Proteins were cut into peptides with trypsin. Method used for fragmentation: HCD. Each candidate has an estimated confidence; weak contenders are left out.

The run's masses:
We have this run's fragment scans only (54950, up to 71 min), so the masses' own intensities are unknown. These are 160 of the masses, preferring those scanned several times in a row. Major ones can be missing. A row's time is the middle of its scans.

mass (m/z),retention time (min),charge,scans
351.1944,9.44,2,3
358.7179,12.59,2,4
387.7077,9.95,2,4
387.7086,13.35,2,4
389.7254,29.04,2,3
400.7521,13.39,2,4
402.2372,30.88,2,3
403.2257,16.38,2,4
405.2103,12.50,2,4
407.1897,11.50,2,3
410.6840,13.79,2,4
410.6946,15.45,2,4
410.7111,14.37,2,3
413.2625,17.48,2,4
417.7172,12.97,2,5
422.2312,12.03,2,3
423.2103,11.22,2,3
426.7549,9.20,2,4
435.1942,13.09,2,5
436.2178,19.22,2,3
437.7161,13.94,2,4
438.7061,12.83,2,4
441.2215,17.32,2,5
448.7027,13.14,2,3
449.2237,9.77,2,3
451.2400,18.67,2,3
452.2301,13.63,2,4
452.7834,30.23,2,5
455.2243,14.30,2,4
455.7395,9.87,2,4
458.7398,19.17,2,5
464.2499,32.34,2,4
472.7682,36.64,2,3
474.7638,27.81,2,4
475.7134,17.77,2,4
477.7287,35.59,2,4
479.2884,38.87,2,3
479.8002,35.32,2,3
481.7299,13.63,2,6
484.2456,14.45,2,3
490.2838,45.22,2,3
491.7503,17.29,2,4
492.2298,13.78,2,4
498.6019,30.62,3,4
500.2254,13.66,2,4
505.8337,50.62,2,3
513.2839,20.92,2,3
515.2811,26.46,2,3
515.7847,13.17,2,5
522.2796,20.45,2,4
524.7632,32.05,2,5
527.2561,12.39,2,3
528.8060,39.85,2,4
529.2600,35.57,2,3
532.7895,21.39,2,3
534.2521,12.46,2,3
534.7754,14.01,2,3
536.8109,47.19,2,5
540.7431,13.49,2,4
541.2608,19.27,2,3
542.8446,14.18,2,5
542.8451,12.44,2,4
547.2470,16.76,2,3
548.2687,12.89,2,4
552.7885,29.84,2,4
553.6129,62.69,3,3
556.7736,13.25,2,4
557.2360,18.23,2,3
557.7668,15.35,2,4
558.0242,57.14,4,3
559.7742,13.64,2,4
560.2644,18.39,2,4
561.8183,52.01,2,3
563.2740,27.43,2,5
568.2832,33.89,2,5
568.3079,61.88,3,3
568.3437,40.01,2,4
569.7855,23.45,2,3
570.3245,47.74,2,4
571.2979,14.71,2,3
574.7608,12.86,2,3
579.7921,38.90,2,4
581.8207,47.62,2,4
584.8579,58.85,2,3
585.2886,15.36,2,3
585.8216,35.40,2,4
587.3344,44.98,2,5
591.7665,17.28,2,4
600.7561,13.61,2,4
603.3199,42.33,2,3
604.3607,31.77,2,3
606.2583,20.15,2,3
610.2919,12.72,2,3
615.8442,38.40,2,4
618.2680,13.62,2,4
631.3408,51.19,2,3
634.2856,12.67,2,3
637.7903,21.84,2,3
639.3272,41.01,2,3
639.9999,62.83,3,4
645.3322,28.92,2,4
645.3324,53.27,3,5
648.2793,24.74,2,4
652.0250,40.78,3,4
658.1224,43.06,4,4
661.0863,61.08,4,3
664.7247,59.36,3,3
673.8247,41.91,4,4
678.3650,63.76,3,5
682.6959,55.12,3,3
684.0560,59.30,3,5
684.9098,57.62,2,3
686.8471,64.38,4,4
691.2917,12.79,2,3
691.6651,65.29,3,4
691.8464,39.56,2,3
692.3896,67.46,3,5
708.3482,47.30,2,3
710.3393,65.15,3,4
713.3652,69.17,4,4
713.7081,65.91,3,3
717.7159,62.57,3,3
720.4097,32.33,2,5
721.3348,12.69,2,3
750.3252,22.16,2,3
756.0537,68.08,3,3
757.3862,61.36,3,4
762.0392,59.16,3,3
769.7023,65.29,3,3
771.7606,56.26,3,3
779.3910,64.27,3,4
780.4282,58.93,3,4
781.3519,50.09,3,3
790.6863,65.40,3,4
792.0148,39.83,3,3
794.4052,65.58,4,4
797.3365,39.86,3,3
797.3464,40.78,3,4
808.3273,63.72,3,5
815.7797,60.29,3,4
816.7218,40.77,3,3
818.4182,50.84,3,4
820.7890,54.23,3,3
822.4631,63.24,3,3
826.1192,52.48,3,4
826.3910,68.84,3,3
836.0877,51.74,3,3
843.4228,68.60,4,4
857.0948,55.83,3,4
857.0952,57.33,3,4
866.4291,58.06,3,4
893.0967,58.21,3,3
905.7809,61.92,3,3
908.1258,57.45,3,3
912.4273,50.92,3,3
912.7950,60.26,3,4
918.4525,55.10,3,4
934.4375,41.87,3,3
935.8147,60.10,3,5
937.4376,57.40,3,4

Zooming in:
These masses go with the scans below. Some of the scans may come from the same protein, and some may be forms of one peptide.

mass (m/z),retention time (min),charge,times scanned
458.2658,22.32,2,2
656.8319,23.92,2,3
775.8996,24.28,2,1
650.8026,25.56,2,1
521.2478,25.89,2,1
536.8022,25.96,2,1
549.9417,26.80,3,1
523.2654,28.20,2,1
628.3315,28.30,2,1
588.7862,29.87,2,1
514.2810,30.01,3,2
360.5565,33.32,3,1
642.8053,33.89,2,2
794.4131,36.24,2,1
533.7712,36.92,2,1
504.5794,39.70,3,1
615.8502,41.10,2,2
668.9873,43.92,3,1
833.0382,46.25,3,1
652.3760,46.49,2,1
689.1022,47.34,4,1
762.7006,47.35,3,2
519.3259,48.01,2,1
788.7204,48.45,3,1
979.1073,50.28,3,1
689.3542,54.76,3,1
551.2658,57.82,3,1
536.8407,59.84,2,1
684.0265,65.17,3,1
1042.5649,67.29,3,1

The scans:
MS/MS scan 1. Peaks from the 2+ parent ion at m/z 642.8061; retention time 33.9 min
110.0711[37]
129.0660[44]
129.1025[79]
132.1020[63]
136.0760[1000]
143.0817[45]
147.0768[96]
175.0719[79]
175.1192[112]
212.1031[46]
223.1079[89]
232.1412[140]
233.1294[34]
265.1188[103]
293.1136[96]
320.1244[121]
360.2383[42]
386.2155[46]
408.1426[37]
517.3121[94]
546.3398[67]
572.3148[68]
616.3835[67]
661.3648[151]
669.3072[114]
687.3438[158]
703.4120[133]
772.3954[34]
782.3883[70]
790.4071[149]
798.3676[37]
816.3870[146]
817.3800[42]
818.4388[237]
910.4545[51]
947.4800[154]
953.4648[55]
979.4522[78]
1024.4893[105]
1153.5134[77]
Likeliest peptide: YPNQIYEAMR (99%)
Annotated peaks:
  136.08 imm(Y)
  669.31 y5
  175.12 y1
  1024.49 y8
  979.45 b8
  782.39 y6
  910.45 y7
  233.13 a2

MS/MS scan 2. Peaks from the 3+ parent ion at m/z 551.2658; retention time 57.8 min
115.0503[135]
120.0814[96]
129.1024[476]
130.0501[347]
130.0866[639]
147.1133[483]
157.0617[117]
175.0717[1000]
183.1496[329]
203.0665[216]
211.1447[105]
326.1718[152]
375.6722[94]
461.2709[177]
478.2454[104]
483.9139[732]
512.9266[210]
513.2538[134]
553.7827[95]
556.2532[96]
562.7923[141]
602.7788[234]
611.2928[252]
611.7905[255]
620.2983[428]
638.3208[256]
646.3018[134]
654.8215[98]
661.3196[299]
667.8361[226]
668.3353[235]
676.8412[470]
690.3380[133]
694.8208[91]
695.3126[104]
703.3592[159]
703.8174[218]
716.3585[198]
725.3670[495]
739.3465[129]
Likeliest peptide: no reliable match

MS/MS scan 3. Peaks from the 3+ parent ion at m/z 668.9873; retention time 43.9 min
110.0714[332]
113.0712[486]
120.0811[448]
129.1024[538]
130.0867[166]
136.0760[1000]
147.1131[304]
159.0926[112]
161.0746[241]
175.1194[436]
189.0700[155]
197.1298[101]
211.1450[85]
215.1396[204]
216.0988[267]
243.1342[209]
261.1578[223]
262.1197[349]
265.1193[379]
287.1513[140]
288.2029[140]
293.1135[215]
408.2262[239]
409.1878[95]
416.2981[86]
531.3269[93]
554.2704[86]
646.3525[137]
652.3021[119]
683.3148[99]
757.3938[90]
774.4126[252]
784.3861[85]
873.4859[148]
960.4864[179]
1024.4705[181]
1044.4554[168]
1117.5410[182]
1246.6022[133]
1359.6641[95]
Likeliest peptide: GMSQLELEDEVQDDLKR (99%)
Annotated peaks:
  175.12 y1
  774.41 y6
  161.07 a2
  1117.54 y9
  189.07 b2
  873.49 y7
  646.35 y5
  1246.60 y10
  1359.66 y11
  531.33 y4
  757.39 y6-NH3
  416.30 y3

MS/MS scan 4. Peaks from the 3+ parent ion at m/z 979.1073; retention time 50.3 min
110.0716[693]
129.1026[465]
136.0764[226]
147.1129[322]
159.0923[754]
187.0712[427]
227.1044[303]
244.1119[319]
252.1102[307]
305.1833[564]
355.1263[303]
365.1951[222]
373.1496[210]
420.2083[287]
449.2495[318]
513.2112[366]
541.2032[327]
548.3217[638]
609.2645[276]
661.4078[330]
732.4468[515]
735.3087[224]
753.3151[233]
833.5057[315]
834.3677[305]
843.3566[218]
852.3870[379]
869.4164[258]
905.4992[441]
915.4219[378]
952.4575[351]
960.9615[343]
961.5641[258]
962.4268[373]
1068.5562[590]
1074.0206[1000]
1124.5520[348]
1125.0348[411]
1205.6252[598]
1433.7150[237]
Likeliest peptide: EGEGWETPESGDEVEVHYTGTLLDGTK (90%)
Annotated peaks:
  1074.02 y20^2+
  159.09 imm(W)
  110.07 imm(H)
  1205.63 y11
  1068.56 y10
  305.18 y3
  129.10 y1-H2O
  905.50 y9
  187.07 b2
  952.46 y18-NH3^2+
  1124.55 y21^2+
  960.96 y18^2+
  541.20 b5-H2O
  147.11 y1
  355.13 b4-H2O
  227.10 int(PE)
  420.21 y4
  1433.72 y13
  136.08 imm(Y)
  373.15 int(EGW)

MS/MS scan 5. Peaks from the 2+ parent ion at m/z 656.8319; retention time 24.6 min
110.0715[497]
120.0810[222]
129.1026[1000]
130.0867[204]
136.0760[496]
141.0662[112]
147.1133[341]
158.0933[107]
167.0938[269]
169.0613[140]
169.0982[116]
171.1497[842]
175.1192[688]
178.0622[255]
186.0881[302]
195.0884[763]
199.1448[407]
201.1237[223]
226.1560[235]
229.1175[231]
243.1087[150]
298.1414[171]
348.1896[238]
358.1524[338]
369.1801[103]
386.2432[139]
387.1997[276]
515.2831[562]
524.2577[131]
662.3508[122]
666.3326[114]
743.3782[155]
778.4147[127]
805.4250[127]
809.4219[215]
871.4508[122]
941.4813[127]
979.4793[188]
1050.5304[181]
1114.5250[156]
Likeliest peptide: VVASM[Oxidation]FNTVSNK (90%)
Annotated peaks:
  129.10 y1-H2O
  171.15 a2
  199.14 b2
  147.11 y1
  348.19 y3
  120.08 imm(F)
  809.42 y7
  130.09 y1-NH3
  1050.53 y10-CH4SO
  1114.53 y10
  662.35 y6

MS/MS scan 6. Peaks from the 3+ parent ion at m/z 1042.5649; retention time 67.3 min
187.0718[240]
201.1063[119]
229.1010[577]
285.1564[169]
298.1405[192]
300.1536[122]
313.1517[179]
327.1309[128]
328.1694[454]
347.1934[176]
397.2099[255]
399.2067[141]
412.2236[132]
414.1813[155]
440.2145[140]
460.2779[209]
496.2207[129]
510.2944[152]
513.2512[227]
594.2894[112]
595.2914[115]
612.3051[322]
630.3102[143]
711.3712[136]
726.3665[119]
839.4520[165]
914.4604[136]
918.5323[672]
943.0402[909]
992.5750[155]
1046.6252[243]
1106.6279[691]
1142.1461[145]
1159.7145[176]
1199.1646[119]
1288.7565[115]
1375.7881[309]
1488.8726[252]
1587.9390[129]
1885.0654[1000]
Likeliest peptide: GELSATAVNAPMVPAEVLSELKPYVVLAEK (99%)
Annotated peaks:
  1885.07 y17
  943.04 y17^2+
  1106.63 y20^2+
  918.53 y8
  229.10 int(PM)
  328.17 int(PMV)
  612.31 b7-H2O
  1375.79 y12
  397.21 int(VPAE)
  1488.87 y13
  1046.63 y9
  187.07 b2
  460.28 y4
  298.14 int(PAE)
  347.19 y3
  1159.71 y10
  285.16 int(AVN)
  414.18 int(NAPM)
  992.58 y18^2+
  510.29 int(PAEVL)
  1142.15 y21^2+
  630.31 b7
  399.21 int(APMV)
  440.21 b5-H2O
  711.37 b8-H2O
  914.46 b10
  1587.94 y14
  300.15 b3
  1199.16 y22^2+
  201.11 int(PM-CO)
  1288.76 y11

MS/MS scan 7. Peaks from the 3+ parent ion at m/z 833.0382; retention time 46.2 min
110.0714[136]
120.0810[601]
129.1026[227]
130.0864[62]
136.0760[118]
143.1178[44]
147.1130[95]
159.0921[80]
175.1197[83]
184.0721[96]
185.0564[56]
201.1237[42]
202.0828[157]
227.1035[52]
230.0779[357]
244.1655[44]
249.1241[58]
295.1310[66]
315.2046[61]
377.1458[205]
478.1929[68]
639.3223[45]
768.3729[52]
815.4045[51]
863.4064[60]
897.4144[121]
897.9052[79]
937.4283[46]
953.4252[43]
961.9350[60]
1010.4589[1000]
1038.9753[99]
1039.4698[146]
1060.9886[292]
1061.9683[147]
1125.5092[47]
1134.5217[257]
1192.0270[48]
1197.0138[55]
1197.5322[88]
Likeliest peptide: NDFTPEEEEEVRRENAWAFE (90%)
Annotated peaks:
  1010.46 y16^2+
  120.08 imm(F)
  230.08 b2
  1060.99 y17^2+
  1134.52 y18^2+
  377.15 b3
  202.08 a2
  897.41 y14^2+
  159.09 imm(W)
  478.19 b4
  295.13 y2
  961.94 y15^2+
  249.12 int(FT)
  227.10 int(PE)
  768.37 y12^2+
  1192.03 y19^2+
  1125.51 y18-H2O^2+
  639.32 y10^2+
  953.43 y15-NH3^2+

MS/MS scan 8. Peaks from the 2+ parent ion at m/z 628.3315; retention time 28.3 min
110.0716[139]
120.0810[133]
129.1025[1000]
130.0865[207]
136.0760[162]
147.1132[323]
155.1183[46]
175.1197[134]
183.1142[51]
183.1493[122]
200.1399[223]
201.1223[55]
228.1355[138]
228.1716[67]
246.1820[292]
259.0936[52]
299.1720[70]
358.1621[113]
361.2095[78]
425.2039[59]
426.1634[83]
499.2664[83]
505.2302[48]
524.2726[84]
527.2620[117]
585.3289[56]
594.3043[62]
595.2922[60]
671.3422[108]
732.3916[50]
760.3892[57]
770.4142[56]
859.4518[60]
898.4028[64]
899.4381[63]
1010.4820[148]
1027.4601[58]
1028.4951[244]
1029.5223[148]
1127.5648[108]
Likeliest peptide: KVEEVFYDVK (99%)
Annotated peaks:
  129.10 y1-H2O
  147.11 y1
  246.18 y2
  1028.50 y8
  130.09 y1-NH3
  136.08 imm(Y)
  1010.48 b8
  120.08 imm(F)
  358.16 int(VEE)
  1127.56 y9
  671.34 y5
  524.27 y4
  361.21 y3
  228.17 b2
  770.41 y6
  585.33 b5
  259.09 int(EE)
  732.39 b6
  505.23 int(EEVF)

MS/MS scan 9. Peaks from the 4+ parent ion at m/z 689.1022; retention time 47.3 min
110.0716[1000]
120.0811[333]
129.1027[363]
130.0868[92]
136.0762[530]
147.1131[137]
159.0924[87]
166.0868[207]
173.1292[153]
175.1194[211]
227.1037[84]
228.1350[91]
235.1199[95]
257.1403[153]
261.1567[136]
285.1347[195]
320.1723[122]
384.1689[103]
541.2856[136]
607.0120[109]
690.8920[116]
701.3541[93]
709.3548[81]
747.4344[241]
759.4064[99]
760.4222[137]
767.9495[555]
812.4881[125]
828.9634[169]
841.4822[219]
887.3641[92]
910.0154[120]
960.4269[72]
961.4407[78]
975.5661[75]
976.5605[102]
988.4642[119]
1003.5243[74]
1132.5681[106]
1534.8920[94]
Likeliest peptide: HPEFSTFNHYLTVTHLAAEINRR (90%)
Annotated peaks:
  110.07 imm(H)
  136.08 imm(Y)
  120.08 imm(F)
  747.43 y13^2+
  175.12 y1
  828.96 y14^2+
  690.89 y12^2+
  235.12 b2
  960.43 b8

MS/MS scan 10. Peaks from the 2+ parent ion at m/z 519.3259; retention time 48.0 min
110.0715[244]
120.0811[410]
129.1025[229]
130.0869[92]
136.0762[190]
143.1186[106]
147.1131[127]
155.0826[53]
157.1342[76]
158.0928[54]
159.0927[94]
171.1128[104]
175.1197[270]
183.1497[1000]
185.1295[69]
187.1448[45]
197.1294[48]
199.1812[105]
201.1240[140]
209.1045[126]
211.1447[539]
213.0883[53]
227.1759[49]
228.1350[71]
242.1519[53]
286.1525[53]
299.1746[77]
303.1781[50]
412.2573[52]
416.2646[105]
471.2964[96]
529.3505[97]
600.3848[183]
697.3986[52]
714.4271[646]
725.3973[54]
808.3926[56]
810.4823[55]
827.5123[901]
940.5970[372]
Likeliest peptide: PLLNALLQR (99%)
Annotated peaks:
  183.15 a2
  827.51 y7
  714.43 y6
  211.14 b2
  940.60 y8
  175.12 y1
  600.38 y5
  199.18 int(LL-CO)
  416.26 y3
  529.35 y4
  299.17 int(LNA)
  157.13 int(AL-CO)
  228.14 int(LN)
  185.13 int(AL)
  810.48 y7-NH3
  158.09 y1-NH3
  242.15 int(LQ)
  286.15 y2-NH3
  697.40 y6-NH3
  412.26 int(LLNA)
  303.18 y2
  227.18 int(LL)

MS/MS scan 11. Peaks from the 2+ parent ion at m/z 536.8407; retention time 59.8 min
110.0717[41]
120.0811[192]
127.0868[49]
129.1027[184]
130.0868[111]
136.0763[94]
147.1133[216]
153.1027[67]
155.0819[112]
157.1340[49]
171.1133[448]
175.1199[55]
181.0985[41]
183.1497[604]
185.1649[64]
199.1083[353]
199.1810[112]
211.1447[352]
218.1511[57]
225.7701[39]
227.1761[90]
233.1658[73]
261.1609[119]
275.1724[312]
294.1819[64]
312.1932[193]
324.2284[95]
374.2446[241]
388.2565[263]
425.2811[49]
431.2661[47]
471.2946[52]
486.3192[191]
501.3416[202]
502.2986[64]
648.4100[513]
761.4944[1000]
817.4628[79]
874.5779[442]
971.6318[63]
Likeliest peptide: TPILFLLGAK (99%)
Annotated peaks:
  761.49 y7
  183.15 int(PI-CO)
  648.41 y6
  171.11 a2
  874.58 y8
  199.11 b2
  211.14 int(PI)
  275.17 y3
  388.26 y4
  374.24 int(ILF)
  147.11 y1
  501.34 y5
  312.19 b3
  120.08 imm(F)
  486.32 y9^2+
  129.10 y1-H2O
  261.16 int(LF)
  199.18 int(IL-CO)
  130.09 y1-NH3
  324.23 int(PIL)
  227.18 int(IL)
  233.17 int(LF-CO)
  294.18 b3-H2O
  971.63 y9
  218.15 y2
  471.29 int(PILF)
  425.28 b4
  431.27 int(FLLG)
  181.10 b2-H2O

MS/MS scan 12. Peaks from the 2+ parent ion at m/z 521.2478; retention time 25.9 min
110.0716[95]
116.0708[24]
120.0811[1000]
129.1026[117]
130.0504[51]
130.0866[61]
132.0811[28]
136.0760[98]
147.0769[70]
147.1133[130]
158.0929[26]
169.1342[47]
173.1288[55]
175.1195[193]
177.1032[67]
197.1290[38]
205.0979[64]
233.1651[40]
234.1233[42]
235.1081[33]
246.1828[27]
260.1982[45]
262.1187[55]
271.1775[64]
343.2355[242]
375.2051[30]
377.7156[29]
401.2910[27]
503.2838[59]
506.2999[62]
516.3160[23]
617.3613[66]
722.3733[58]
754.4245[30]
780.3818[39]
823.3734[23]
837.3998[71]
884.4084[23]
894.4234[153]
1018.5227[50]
Likeliest peptide: FGDSEYPVK (99%)
Annotated peaks:
  120.08 imm(F)
  343.24 y3
  894.42 y8
  147.11 y1
  129.10 y1-H2O
  136.08 imm(Y)
  837.40 y7
  177.10 a2
  205.10 b2
  506.30 y4
  130.09 y1-NH3
  722.37 y6
  169.13 int(PV-CO)
  197.13 int(PV)
  246.18 y2

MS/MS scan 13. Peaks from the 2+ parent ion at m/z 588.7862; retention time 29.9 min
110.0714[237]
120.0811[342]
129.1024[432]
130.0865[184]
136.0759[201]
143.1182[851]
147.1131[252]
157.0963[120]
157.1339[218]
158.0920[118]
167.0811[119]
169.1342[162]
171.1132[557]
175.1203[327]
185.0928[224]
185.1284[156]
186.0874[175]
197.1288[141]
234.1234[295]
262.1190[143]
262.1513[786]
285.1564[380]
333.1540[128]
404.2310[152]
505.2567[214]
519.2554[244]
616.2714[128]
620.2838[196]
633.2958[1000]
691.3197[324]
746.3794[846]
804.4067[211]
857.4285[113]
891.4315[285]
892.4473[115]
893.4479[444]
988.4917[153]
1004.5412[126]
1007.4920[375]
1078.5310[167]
Likeliest peptide: TSPSLADAAMGR (99%)
Annotated peaks:
  175.12 y1
  691.32 y7
  891.43 y9
  505.26 y5
  804.41 y8
  620.28 y6
  988.49 y10
  158.09 y1-NH3
Likely interfering peptide: VANFINAADSR (2+), giving b2 171.11, y2 262.15, b3 285.16, y5 519.26, y6 633.30, y7 746.38, y8 893.45, y9 1007.49, y10 1078.53

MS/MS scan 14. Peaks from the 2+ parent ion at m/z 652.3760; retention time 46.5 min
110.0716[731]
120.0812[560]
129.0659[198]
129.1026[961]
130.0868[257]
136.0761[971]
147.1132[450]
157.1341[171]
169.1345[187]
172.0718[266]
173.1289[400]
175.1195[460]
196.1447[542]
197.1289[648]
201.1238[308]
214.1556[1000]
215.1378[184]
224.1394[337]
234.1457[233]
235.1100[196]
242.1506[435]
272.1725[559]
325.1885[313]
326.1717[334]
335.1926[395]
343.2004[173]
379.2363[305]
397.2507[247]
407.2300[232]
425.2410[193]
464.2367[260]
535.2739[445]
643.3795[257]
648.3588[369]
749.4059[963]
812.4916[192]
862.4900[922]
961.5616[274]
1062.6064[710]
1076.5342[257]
Likeliest peptide: QLTVLTLAETSK (99%)
Annotated peaks:
  214.16 a2
  749.41 y7
  129.10 y1-H2O
  862.49 y8
  1062.61 y10
  197.13 int(LT-H2O)
  147.11 y1
  535.27 y5
  242.15 b2
  173.13 int(TV-CO)
  335.19 y3
  648.36 y6
  224.14 b2-H2O
  326.17 b3-NH3
  325.19 b3-H2O
  201.12 int(TV)
  961.56 y9
  464.24 y4
  643.38 p-H2O^2+
  130.09 y1-NH3
  234.15 y2
  425.24 b4-NH3
  215.14 int(LT)
  343.20 b3

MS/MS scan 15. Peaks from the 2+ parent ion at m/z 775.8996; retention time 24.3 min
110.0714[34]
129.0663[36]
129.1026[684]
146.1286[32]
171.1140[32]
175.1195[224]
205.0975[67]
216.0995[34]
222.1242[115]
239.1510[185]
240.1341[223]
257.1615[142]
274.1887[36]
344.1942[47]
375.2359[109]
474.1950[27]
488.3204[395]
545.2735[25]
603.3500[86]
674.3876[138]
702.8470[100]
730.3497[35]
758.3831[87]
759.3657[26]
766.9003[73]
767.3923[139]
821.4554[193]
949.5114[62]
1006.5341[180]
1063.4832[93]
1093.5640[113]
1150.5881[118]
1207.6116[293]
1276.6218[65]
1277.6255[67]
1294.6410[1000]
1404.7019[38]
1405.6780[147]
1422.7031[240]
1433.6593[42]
Likeliest peptide: KQSGGSGQFADITVR (99%)
Annotated peaks:
  1294.64 y13
  488.32 y4
  1207.61 y12
  1422.70 y14
  175.12 y1
  240.13 b2-NH3
  821.46 y7
  239.15 b2-H2O
  1006.53 y9
  1405.68 y14-NH3
  257.16 b2
  767.39 p-NH3^2+
  674.39 y6
  1150.59 y11
  1093.56 y10
  375.24 y3
  702.85 y14-H2O^2+
  1063.48 b11
  603.35 y5
  766.90 p-H2O^2+
  1277.63 b13
  1276.62 y13-H2O
  949.51 y8
  344.19 b3
  1404.70 y14-H2O
  274.19 y2
  730.35 b8
  216.10 int(QS)
  545.27 b6

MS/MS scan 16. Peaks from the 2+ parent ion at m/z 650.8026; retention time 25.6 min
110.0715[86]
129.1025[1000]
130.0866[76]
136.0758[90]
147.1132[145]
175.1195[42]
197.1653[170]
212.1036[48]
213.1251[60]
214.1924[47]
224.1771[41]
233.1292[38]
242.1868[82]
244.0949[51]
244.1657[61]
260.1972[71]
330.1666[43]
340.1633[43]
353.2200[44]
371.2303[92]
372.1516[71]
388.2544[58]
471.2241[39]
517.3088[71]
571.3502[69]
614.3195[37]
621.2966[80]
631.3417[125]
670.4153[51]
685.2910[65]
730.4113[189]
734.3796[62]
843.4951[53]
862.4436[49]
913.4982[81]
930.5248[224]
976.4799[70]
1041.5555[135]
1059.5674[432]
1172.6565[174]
Likeliest peptide: YPNQIYEAM[Oxidation]R (60%) / QDENNNNNPLK selected as M+1 (10%) / none of these (30%)
Annotated peaks (first sequence):
  136.08 imm(Y)
  621.30 y5-CH4SO
  976.48 y8-CH4SO
  685.29 y5
  734.38 y6-CH4SO
  862.44 y7-CH4SO
  175.12 y1
  233.13 a2
Likely interfering peptide: KIESIVNEQIK (2+), giving y1 147.11, b2 242.19, y2 260.20, b3 371.23, y3 388.25, y5 631.34, b6 670.42, y6 730.41, y7 843.50, b8 913.50, y8 930.52, b9 1041.56, y9 1059.57, y10 1172.66

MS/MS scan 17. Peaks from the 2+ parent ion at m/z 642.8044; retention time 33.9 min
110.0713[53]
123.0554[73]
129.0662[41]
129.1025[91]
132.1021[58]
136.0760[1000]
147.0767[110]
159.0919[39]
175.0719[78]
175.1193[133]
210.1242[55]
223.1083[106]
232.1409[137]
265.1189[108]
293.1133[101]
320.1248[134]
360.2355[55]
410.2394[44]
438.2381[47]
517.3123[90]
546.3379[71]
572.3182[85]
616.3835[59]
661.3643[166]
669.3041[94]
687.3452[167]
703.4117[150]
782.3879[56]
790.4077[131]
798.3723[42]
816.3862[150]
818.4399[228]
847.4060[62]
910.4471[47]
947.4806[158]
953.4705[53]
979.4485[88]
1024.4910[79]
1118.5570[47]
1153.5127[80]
Same precursor as scan 1 and at about the same time. Recurring here: scan 1's b8, y1, y5, y6, y7 and y8.
Likeliest peptide: YPNQIYEAMR (99%)
Annotated peaks:
  136.08 imm(Y)
  175.12 y1
  669.30 y5
  979.45 b8
  1024.49 y8
  782.39 y6
  910.45 y7

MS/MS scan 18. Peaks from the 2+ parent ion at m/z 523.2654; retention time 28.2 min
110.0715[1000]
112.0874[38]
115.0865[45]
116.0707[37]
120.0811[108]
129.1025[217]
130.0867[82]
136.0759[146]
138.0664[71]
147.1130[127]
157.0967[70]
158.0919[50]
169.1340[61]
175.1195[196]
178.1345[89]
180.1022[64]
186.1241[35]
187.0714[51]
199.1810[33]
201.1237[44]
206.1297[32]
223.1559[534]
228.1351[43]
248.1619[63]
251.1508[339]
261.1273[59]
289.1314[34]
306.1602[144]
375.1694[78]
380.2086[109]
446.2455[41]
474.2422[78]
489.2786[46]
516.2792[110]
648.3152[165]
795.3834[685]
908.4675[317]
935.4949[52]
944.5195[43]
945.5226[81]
Likeliest peptide: HLFGGVEMR (99%)
Annotated peaks:
  110.07 imm(H)
  795.38 y7
  223.16 a2
  251.15 b2
  908.47 y8
  129.10 int(GV-CO)
  175.12 y1
  648.32 y6
  306.16 y2
  380.21 b3-H2O
  120.08 imm(F)
  157.10 int(GV)
  158.09 y1-NH3
  112.09 imm(R-NH3)
  289.13 y2-NH3

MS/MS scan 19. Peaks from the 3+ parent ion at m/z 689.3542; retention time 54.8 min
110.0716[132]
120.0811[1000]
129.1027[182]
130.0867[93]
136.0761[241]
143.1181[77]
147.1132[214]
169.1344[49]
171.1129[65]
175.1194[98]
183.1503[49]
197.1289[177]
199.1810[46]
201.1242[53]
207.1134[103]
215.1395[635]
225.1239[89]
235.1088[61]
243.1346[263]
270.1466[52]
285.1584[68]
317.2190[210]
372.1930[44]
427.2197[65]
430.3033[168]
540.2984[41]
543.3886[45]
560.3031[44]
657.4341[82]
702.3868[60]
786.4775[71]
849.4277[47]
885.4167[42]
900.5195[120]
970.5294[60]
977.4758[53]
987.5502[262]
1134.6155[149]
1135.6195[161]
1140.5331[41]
Likeliest peptide: TSVPVTEIVYGAM[Oxidation]AAADVQK (90%)
Annotated peaks:
  136.08 imm(Y)
  147.11 y1
  129.10 y1-H2O
  130.09 y1-NH3
  702.39 y7
  977.48 y10
  270.15 b3-H2O
  849.43 y8
  560.30 y5
  1140.53 y11

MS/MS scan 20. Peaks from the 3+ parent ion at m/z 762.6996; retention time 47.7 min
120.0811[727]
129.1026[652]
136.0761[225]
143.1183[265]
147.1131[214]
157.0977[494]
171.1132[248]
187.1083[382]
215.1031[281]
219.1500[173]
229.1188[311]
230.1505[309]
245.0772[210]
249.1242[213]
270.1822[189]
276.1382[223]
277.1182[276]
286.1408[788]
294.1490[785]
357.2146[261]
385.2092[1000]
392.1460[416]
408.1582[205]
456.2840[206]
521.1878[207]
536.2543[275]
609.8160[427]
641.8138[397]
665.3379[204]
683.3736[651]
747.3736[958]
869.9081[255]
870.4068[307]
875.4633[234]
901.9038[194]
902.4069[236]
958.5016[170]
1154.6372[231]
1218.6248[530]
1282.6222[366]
Likeliest peptide: VGLDVFEDEPYM[Oxidation]KPGLADM[Oxidation]K (90%)
Annotated peaks:
  385.21 b4
  747.37 y7
  286.14 int(GLD)
  294.15 y2
  120.08 imm(F)
  129.10 a2
  683.37 y7-CH4SO
  1218.62 y11-CH4SO
  157.10 b2
  609.82 y11-CH4SO^2+
  392.15 y3-NH3
  641.81 y11^2+
  187.11 int(DV-CO)
  1282.62 y11
  229.12 int(LD)
  230.15 y2-CH4SO
  870.41 y15-CH4SO^2+ 13C
  215.10 int(DV)
  277.12 int(FE)
  536.25 int(PYM[Oxidation]K)
  143.12 int(GL-CO)
  357.21 a4
  869.91 y15-CH4SO^2+
  171.11 int(GL)
  902.41 y15^2+ 13C
  875.46 y8
  136.08 imm(Y)
  276.14 y2-H2O
  147.11 y1
  249.12 int(FE-CO)
  245.08 int(ED)
  521.19 int(FEDE)
  408.16 int(PYM[Oxidation])
  901.90 y15^2+
  270.18 b3
  958.50 y9-CH4SO

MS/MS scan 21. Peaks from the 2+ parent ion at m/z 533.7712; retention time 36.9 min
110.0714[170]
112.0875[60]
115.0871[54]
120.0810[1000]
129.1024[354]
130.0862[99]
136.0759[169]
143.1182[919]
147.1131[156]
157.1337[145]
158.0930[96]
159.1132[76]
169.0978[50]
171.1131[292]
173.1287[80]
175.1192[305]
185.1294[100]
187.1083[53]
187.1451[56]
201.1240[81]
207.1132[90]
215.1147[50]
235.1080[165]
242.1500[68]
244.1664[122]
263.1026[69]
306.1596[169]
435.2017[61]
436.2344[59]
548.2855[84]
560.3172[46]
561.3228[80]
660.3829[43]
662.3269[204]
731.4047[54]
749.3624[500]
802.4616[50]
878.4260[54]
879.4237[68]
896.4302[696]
Likeliest peptide: AVFSNLEMR (99%)
Annotated peaks:
  120.08 imm(F)
  143.12 a2
  896.43 y7
  749.36 y6
  175.12 y1
  171.11 b2
  662.33 y5
  306.16 y2
  235.11 int(FS)
  158.09 y1-NH3
  207.11 int(FS-CO)
  548.29 y4
  435.20 y3
  112.09 imm(R-NH3)
  878.43 y7-H2O

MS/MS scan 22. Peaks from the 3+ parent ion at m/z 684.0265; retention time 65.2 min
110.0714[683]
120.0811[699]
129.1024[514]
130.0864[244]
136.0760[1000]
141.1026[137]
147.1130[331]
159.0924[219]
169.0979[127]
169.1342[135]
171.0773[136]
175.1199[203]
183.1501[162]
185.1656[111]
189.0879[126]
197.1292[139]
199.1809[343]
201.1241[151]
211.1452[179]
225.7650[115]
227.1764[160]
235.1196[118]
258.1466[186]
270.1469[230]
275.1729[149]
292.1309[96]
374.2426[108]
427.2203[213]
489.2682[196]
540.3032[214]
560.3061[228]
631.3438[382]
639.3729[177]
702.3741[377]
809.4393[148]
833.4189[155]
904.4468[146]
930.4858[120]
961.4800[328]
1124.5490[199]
Against scan 19, this peptide measures about 15.98 Da lighter. The peaks in common include that scan's y1, y5 and y7. Moved by the same mass: that scan's y10 to 961.48, y11 to 1124.55.
Likeliest peptide: TSVPVTEIVYGAMAAADVQK (90%)
Annotated peaks:
  136.08 imm(Y)
  129.10 y1-H2O
  631.34 y6
  702.37 y7
  147.11 y1
  961.48 y10
  130.09 y1-NH3
  270.15 b3-H2O
  560.31 y5
  540.30 int(PVTEI)
  427.22 int(PVTE)
  1124.55 y11
  489.27 y4
  258.15 y2-NH3
  639.37 int(PVTEIV)
  833.42 y8
  201.12 int(VT)
  275.17 y2
  809.44 b8-H2O
  197.13 int(VP)
  171.08 b2-H2O
  169.13 int(VP-CO)
  189.09 b2
  374.24 y3
  292.13 int(YGA)

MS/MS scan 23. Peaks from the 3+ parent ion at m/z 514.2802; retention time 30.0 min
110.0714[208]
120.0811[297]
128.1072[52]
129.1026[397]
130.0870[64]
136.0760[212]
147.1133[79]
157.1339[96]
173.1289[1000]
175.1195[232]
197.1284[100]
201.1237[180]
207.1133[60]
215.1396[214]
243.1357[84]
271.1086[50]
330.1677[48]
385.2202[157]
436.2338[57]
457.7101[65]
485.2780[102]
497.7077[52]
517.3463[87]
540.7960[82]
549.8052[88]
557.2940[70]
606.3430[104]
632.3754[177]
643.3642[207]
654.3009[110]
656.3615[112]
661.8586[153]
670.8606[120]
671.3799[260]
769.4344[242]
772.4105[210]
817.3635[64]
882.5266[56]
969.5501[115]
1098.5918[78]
Likeliest peptide: SIELESLHDTLKR (99%)
Annotated peaks:
  173.13 a2
  769.43 y6
  175.12 y1
  215.14 int(TL)
  772.41 b7
  110.07 imm(H)
  201.12 b2
  632.38 y5
  385.22 y6^2+
  661.86 y11-H2O^2+
  670.86 y11^2+
  969.55 y8
  606.34 y10^2+
  485.28 y8^2+
  197.13 int(TL-H2O)
  549.81 y9^2+
  517.35 y4
  243.14 int(IE)
  540.80 y9-H2O^2+
  1098.59 y9
  330.17 b3

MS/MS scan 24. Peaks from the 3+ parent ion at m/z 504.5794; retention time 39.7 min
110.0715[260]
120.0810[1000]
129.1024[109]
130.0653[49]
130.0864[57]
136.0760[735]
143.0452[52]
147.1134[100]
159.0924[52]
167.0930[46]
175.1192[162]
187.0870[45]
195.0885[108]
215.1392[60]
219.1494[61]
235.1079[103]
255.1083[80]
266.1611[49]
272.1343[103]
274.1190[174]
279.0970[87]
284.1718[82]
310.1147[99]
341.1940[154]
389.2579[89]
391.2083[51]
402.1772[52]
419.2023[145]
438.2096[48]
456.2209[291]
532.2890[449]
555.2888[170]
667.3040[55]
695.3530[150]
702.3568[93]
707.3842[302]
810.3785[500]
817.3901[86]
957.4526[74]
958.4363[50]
Likeliest peptide: DRFLYDFVDGHK (99%)
Annotated peaks:
  120.08 imm(F)
  136.08 imm(Y)
  810.38 b6
  532.29 b4
  456.22 y4
  110.07 imm(H)
  555.29 y5
  341.19 y3
  695.35 b5
  419.20 b3
  129.10 y1-H2O
  195.09 int(GH)
  272.13 b2
  147.11 y1
  310.11 int(DGH)
  702.36 y6
  279.10 int(YD)
  817.39 y7
  284.17 y2
  255.11 b2-NH3
  957.45 b7
  130.09 y1-NH3
  402.18 b3-NH3
  391.21 a3
  266.16 y2-H2O
  438.21 y4-H2O
  167.09 int(GH-CO)

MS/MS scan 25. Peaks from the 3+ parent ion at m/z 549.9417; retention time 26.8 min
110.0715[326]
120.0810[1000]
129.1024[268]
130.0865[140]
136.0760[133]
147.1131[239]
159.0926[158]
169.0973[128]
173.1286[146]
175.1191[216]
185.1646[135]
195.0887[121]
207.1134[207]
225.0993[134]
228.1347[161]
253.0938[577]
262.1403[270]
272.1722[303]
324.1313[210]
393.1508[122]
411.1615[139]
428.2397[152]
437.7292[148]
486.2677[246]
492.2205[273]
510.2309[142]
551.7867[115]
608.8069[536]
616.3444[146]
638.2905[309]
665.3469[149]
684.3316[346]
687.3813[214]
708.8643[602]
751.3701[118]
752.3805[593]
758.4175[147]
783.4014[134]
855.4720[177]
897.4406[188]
Likeliest peptide: DHASVQLNVGHLDDK (99%)
Annotated peaks:
  253.09 b2
  684.33 y6
  110.07 imm(H)
  638.29 b6
  492.22 b5-H2O
  262.14 y2
  129.10 y1-H2O
  147.11 y1
  324.13 b3
  897.44 y8
  510.23 b5
  130.09 y1-NH3
  411.16 b4
  225.10 a2
  783.40 y7
  393.15 b4-H2O
  751.37 b7

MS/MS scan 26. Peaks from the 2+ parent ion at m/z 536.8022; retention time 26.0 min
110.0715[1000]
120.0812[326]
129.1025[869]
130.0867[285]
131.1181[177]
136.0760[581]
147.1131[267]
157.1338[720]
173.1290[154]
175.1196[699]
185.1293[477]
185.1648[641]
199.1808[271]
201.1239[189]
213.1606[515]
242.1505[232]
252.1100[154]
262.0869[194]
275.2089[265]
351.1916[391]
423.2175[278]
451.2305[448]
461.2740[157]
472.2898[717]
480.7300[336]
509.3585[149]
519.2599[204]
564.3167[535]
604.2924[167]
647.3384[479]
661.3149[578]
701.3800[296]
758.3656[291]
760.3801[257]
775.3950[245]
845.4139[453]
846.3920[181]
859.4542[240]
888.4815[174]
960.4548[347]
Likeliest peptide: ALLQADVQSK (99%)
Annotated peaks:
  129.10 y1-H2O
  157.13 a2
  647.34 y6
  185.13 b2
  758.37 y7-NH3
  130.09 y1-NH3
  147.11 y1
  775.40 y7
  888.48 y8
  461.27 y4

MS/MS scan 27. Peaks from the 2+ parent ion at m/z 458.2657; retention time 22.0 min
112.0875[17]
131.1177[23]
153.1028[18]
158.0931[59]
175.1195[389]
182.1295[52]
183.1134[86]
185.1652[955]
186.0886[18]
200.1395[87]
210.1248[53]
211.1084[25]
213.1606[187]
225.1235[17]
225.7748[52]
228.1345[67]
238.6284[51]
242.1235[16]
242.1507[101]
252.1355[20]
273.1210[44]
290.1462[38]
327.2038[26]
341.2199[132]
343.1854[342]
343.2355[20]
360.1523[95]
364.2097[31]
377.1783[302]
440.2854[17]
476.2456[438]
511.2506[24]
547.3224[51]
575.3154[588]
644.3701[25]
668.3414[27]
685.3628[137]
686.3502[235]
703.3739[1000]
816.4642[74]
Likeliest peptide: VIQVVSDR (99%)
Annotated peaks:
  703.37 y6
  185.17 a2
  575.32 y5
  476.25 y4
  175.12 y1
  343.19 y6-H2O^2+
  377.18 y3
  686.35 y6-NH3
  213.16 b2
  685.36 y6-H2O
  341.22 b3
  242.15 int(IQ)
  360.15 y3-NH3
  200.14 int(QV-CO)
  816.46 y7
  228.13 int(QV)
  158.09 y1-NH3
  238.63 y4^2+
  273.12 y2-NH3
  290.15 y2
  327.20 int(QVV)
  440.29 b4
  112.09 imm(R-NH3)

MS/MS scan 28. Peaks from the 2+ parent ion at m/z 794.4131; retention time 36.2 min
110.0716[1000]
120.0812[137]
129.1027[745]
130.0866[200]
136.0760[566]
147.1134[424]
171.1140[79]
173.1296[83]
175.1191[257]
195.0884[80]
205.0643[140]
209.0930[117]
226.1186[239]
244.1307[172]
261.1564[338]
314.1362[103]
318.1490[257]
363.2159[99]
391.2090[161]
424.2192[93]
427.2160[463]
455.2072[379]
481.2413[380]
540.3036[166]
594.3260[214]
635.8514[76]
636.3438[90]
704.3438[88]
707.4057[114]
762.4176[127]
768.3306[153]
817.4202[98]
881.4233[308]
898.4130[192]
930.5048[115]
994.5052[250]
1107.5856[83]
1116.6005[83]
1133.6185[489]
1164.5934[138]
Likeliest peptide: M[Oxidation]GLHPSEIIIGYNK (99%)
Annotated peaks:
  110.07 imm(H)
  129.10 y1-H2O
  136.08 imm(Y)
  1133.62 y10
  427.22 a4
  147.11 y1
  481.24 y4
  455.21 b4
  261.16 y2
  881.42 b8
  318.15 b3
  994.51 b9
  594.33 y5
  130.09 y1-NH3
  244.13 y2-NH3
  540.30 int(PSEII)
  391.21 b4-CH4SO
  768.33 b7
  205.06 b2
  762.42 p-CH4SO^2+
  930.50 b9-CH4SO
  707.41 y6
  314.14 int(PSE)
  817.42 b8-CH4SO
  424.22 y3
  1116.60 y10-NH3
  1107.59 b10
  171.11 int(GL)
  635.85 y11^2+

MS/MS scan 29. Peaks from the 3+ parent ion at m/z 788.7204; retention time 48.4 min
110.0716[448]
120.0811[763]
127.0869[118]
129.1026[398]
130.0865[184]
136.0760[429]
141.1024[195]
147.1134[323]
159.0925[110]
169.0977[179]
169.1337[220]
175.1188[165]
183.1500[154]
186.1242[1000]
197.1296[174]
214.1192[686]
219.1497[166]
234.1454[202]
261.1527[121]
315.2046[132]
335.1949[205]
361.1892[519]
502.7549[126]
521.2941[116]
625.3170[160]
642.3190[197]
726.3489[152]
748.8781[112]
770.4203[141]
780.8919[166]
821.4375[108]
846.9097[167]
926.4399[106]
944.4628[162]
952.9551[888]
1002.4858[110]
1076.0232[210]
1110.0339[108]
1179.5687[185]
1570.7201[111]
Likeliest peptide: NVFVPDEDRLPGVNSFQDTSK (90%)
Annotated peaks:
  186.12 a2
  952.96 y17^2+
  120.08 imm(F)
  214.12 b2
  361.19 b3
  129.10 y1-H2O
  147.11 y1
  169.13 int(VP-CO)
  1076.02 y19^2+
  335.19 y3
  234.15 y2
  1179.57 y11
  130.09 y1-NH3
  197.13 int(VP)
  846.91 y15^2+
  1002.49 y18^2+
  159.09 y3-H2O^2+

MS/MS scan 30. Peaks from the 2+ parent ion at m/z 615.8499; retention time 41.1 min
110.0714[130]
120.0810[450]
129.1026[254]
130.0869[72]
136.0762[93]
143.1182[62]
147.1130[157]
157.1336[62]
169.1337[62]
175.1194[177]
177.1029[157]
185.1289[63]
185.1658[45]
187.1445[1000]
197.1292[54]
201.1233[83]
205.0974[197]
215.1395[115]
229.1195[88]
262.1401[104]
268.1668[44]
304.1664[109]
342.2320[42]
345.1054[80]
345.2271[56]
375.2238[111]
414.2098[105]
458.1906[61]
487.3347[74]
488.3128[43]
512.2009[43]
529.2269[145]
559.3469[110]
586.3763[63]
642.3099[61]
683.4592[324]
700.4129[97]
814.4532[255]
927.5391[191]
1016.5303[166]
Likeliest peptide: GFVLNNQIAVR (99%)
Annotated peaks:
  120.08 imm(F)
  814.45 y7
  205.10 b2
  927.54 y8
  175.12 y1
  177.10 a2
  304.17 b3
  700.41 y6
  345.23 y3

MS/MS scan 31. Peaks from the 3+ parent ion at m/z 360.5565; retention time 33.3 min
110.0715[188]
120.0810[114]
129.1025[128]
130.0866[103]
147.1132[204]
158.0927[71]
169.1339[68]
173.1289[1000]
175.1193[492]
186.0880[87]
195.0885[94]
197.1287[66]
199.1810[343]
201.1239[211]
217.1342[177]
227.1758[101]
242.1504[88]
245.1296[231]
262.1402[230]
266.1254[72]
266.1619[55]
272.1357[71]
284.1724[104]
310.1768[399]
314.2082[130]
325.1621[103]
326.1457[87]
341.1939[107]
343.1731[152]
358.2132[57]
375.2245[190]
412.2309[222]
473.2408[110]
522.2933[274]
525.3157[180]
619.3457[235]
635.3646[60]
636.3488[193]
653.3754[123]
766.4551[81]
Likeliest peptide: SLLLQIAGHK (99%)
Annotated peaks:
  173.13 a2
  199.18 int(LL-CO)
  412.23 y4
  201.12 b2
  147.11 y1
  636.35 y6-NH3
  110.07 imm(H)
  525.32 y5
  314.21 b3
  129.10 y1-H2O
  653.38 y6
  341.19 y3
  284.17 y2
  130.09 y1-NH3
  227.18 int(LL)
  195.09 int(GH)
  242.15 int(LQ)
  766.46 y7
  266.13 int(AGH)
  266.16 y2-H2O

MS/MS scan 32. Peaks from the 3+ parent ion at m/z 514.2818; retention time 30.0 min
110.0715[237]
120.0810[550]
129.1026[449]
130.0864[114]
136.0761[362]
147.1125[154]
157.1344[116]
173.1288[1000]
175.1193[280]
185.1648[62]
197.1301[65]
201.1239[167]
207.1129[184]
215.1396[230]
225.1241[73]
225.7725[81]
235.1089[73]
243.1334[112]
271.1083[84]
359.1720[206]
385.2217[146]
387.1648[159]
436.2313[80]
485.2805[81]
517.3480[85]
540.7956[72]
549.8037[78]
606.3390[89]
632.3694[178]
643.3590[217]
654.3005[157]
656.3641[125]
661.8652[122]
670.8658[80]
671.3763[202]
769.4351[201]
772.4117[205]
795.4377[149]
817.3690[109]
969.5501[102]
The same precursor as scan 23 and at about the same time. Recurring here: scan 23's y5, y6, y6^2+, y8, y8^2+, y9^2+, y10^2+ and y11^2+.
Likeliest peptide: SIELESLHDTLKR (99%)
Annotated peaks:
  173.13 a2
  175.12 y1
  110.07 imm(H)
  215.14 int(TL)
  772.41 b7
  769.44 y6
  632.37 y5
  201.12 b2
  385.22 y6^2+
  661.87 y11-H2O^2+
  243.13 int(IE)
  969.55 y8
  606.34 y10^2+
  517.35 y4
  485.28 y8^2+
  670.87 y11^2+
  549.80 y9^2+
  225.12 int(IE-H2O)
  540.80 y9-H2O^2+
  197.13 int(TL-H2O)

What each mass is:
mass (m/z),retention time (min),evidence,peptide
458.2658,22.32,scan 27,VIQVVSDR
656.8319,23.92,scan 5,VVASM[Oxidation]FNTVSNK
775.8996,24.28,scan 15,KQSGGSGQFADITVR
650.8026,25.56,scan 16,YPNQIYEAM[Oxidation]R (uncertain)
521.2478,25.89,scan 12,FGDSEYPVK
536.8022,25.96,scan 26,ALLQADVQSK
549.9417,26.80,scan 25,DHASVQLNVGHLDDK
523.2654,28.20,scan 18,HLFGGVEMR
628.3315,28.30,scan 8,KVEEVFYDVK
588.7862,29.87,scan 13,TSPSLADAAMGR
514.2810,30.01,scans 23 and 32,SIELESLHDTLKR
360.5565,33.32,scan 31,SLLLQIAGHK
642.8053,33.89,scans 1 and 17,YPNQIYEAMR
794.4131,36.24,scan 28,M[Oxidation]GLHPSEIIIGYNK
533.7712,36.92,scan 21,AVFSNLEMR
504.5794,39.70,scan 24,DRFLYDFVDGHK
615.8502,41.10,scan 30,GFVLNNQIAVR
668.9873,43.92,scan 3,GMSQLELEDEVQDDLKR
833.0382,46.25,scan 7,NDFTPEEEEEVRRENAWAFE
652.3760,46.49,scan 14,QLTVLTLAETSK
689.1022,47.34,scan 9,HPEFSTFNHYLTVTHLAAEINRR
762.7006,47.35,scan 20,VGLDVFEDEPYM[Oxidation]KPGLADM[Oxidation]K
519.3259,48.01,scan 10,PLLNALLQR
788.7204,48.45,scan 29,NVFVPDEDRLPGVNSFQDTSK
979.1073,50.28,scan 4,EGEGWETPESGDEVEVHYTGTLLDGTK
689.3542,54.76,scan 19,TSVPVTEIVYGAM[Oxidation]AAADVQK
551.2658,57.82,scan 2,unknown
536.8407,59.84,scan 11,TPILFLLGAK
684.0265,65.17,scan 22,TSVPVTEIVYGAMAAADVQK
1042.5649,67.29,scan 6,GELSATAVNAPMVPAEVLSELKPYVVLAEK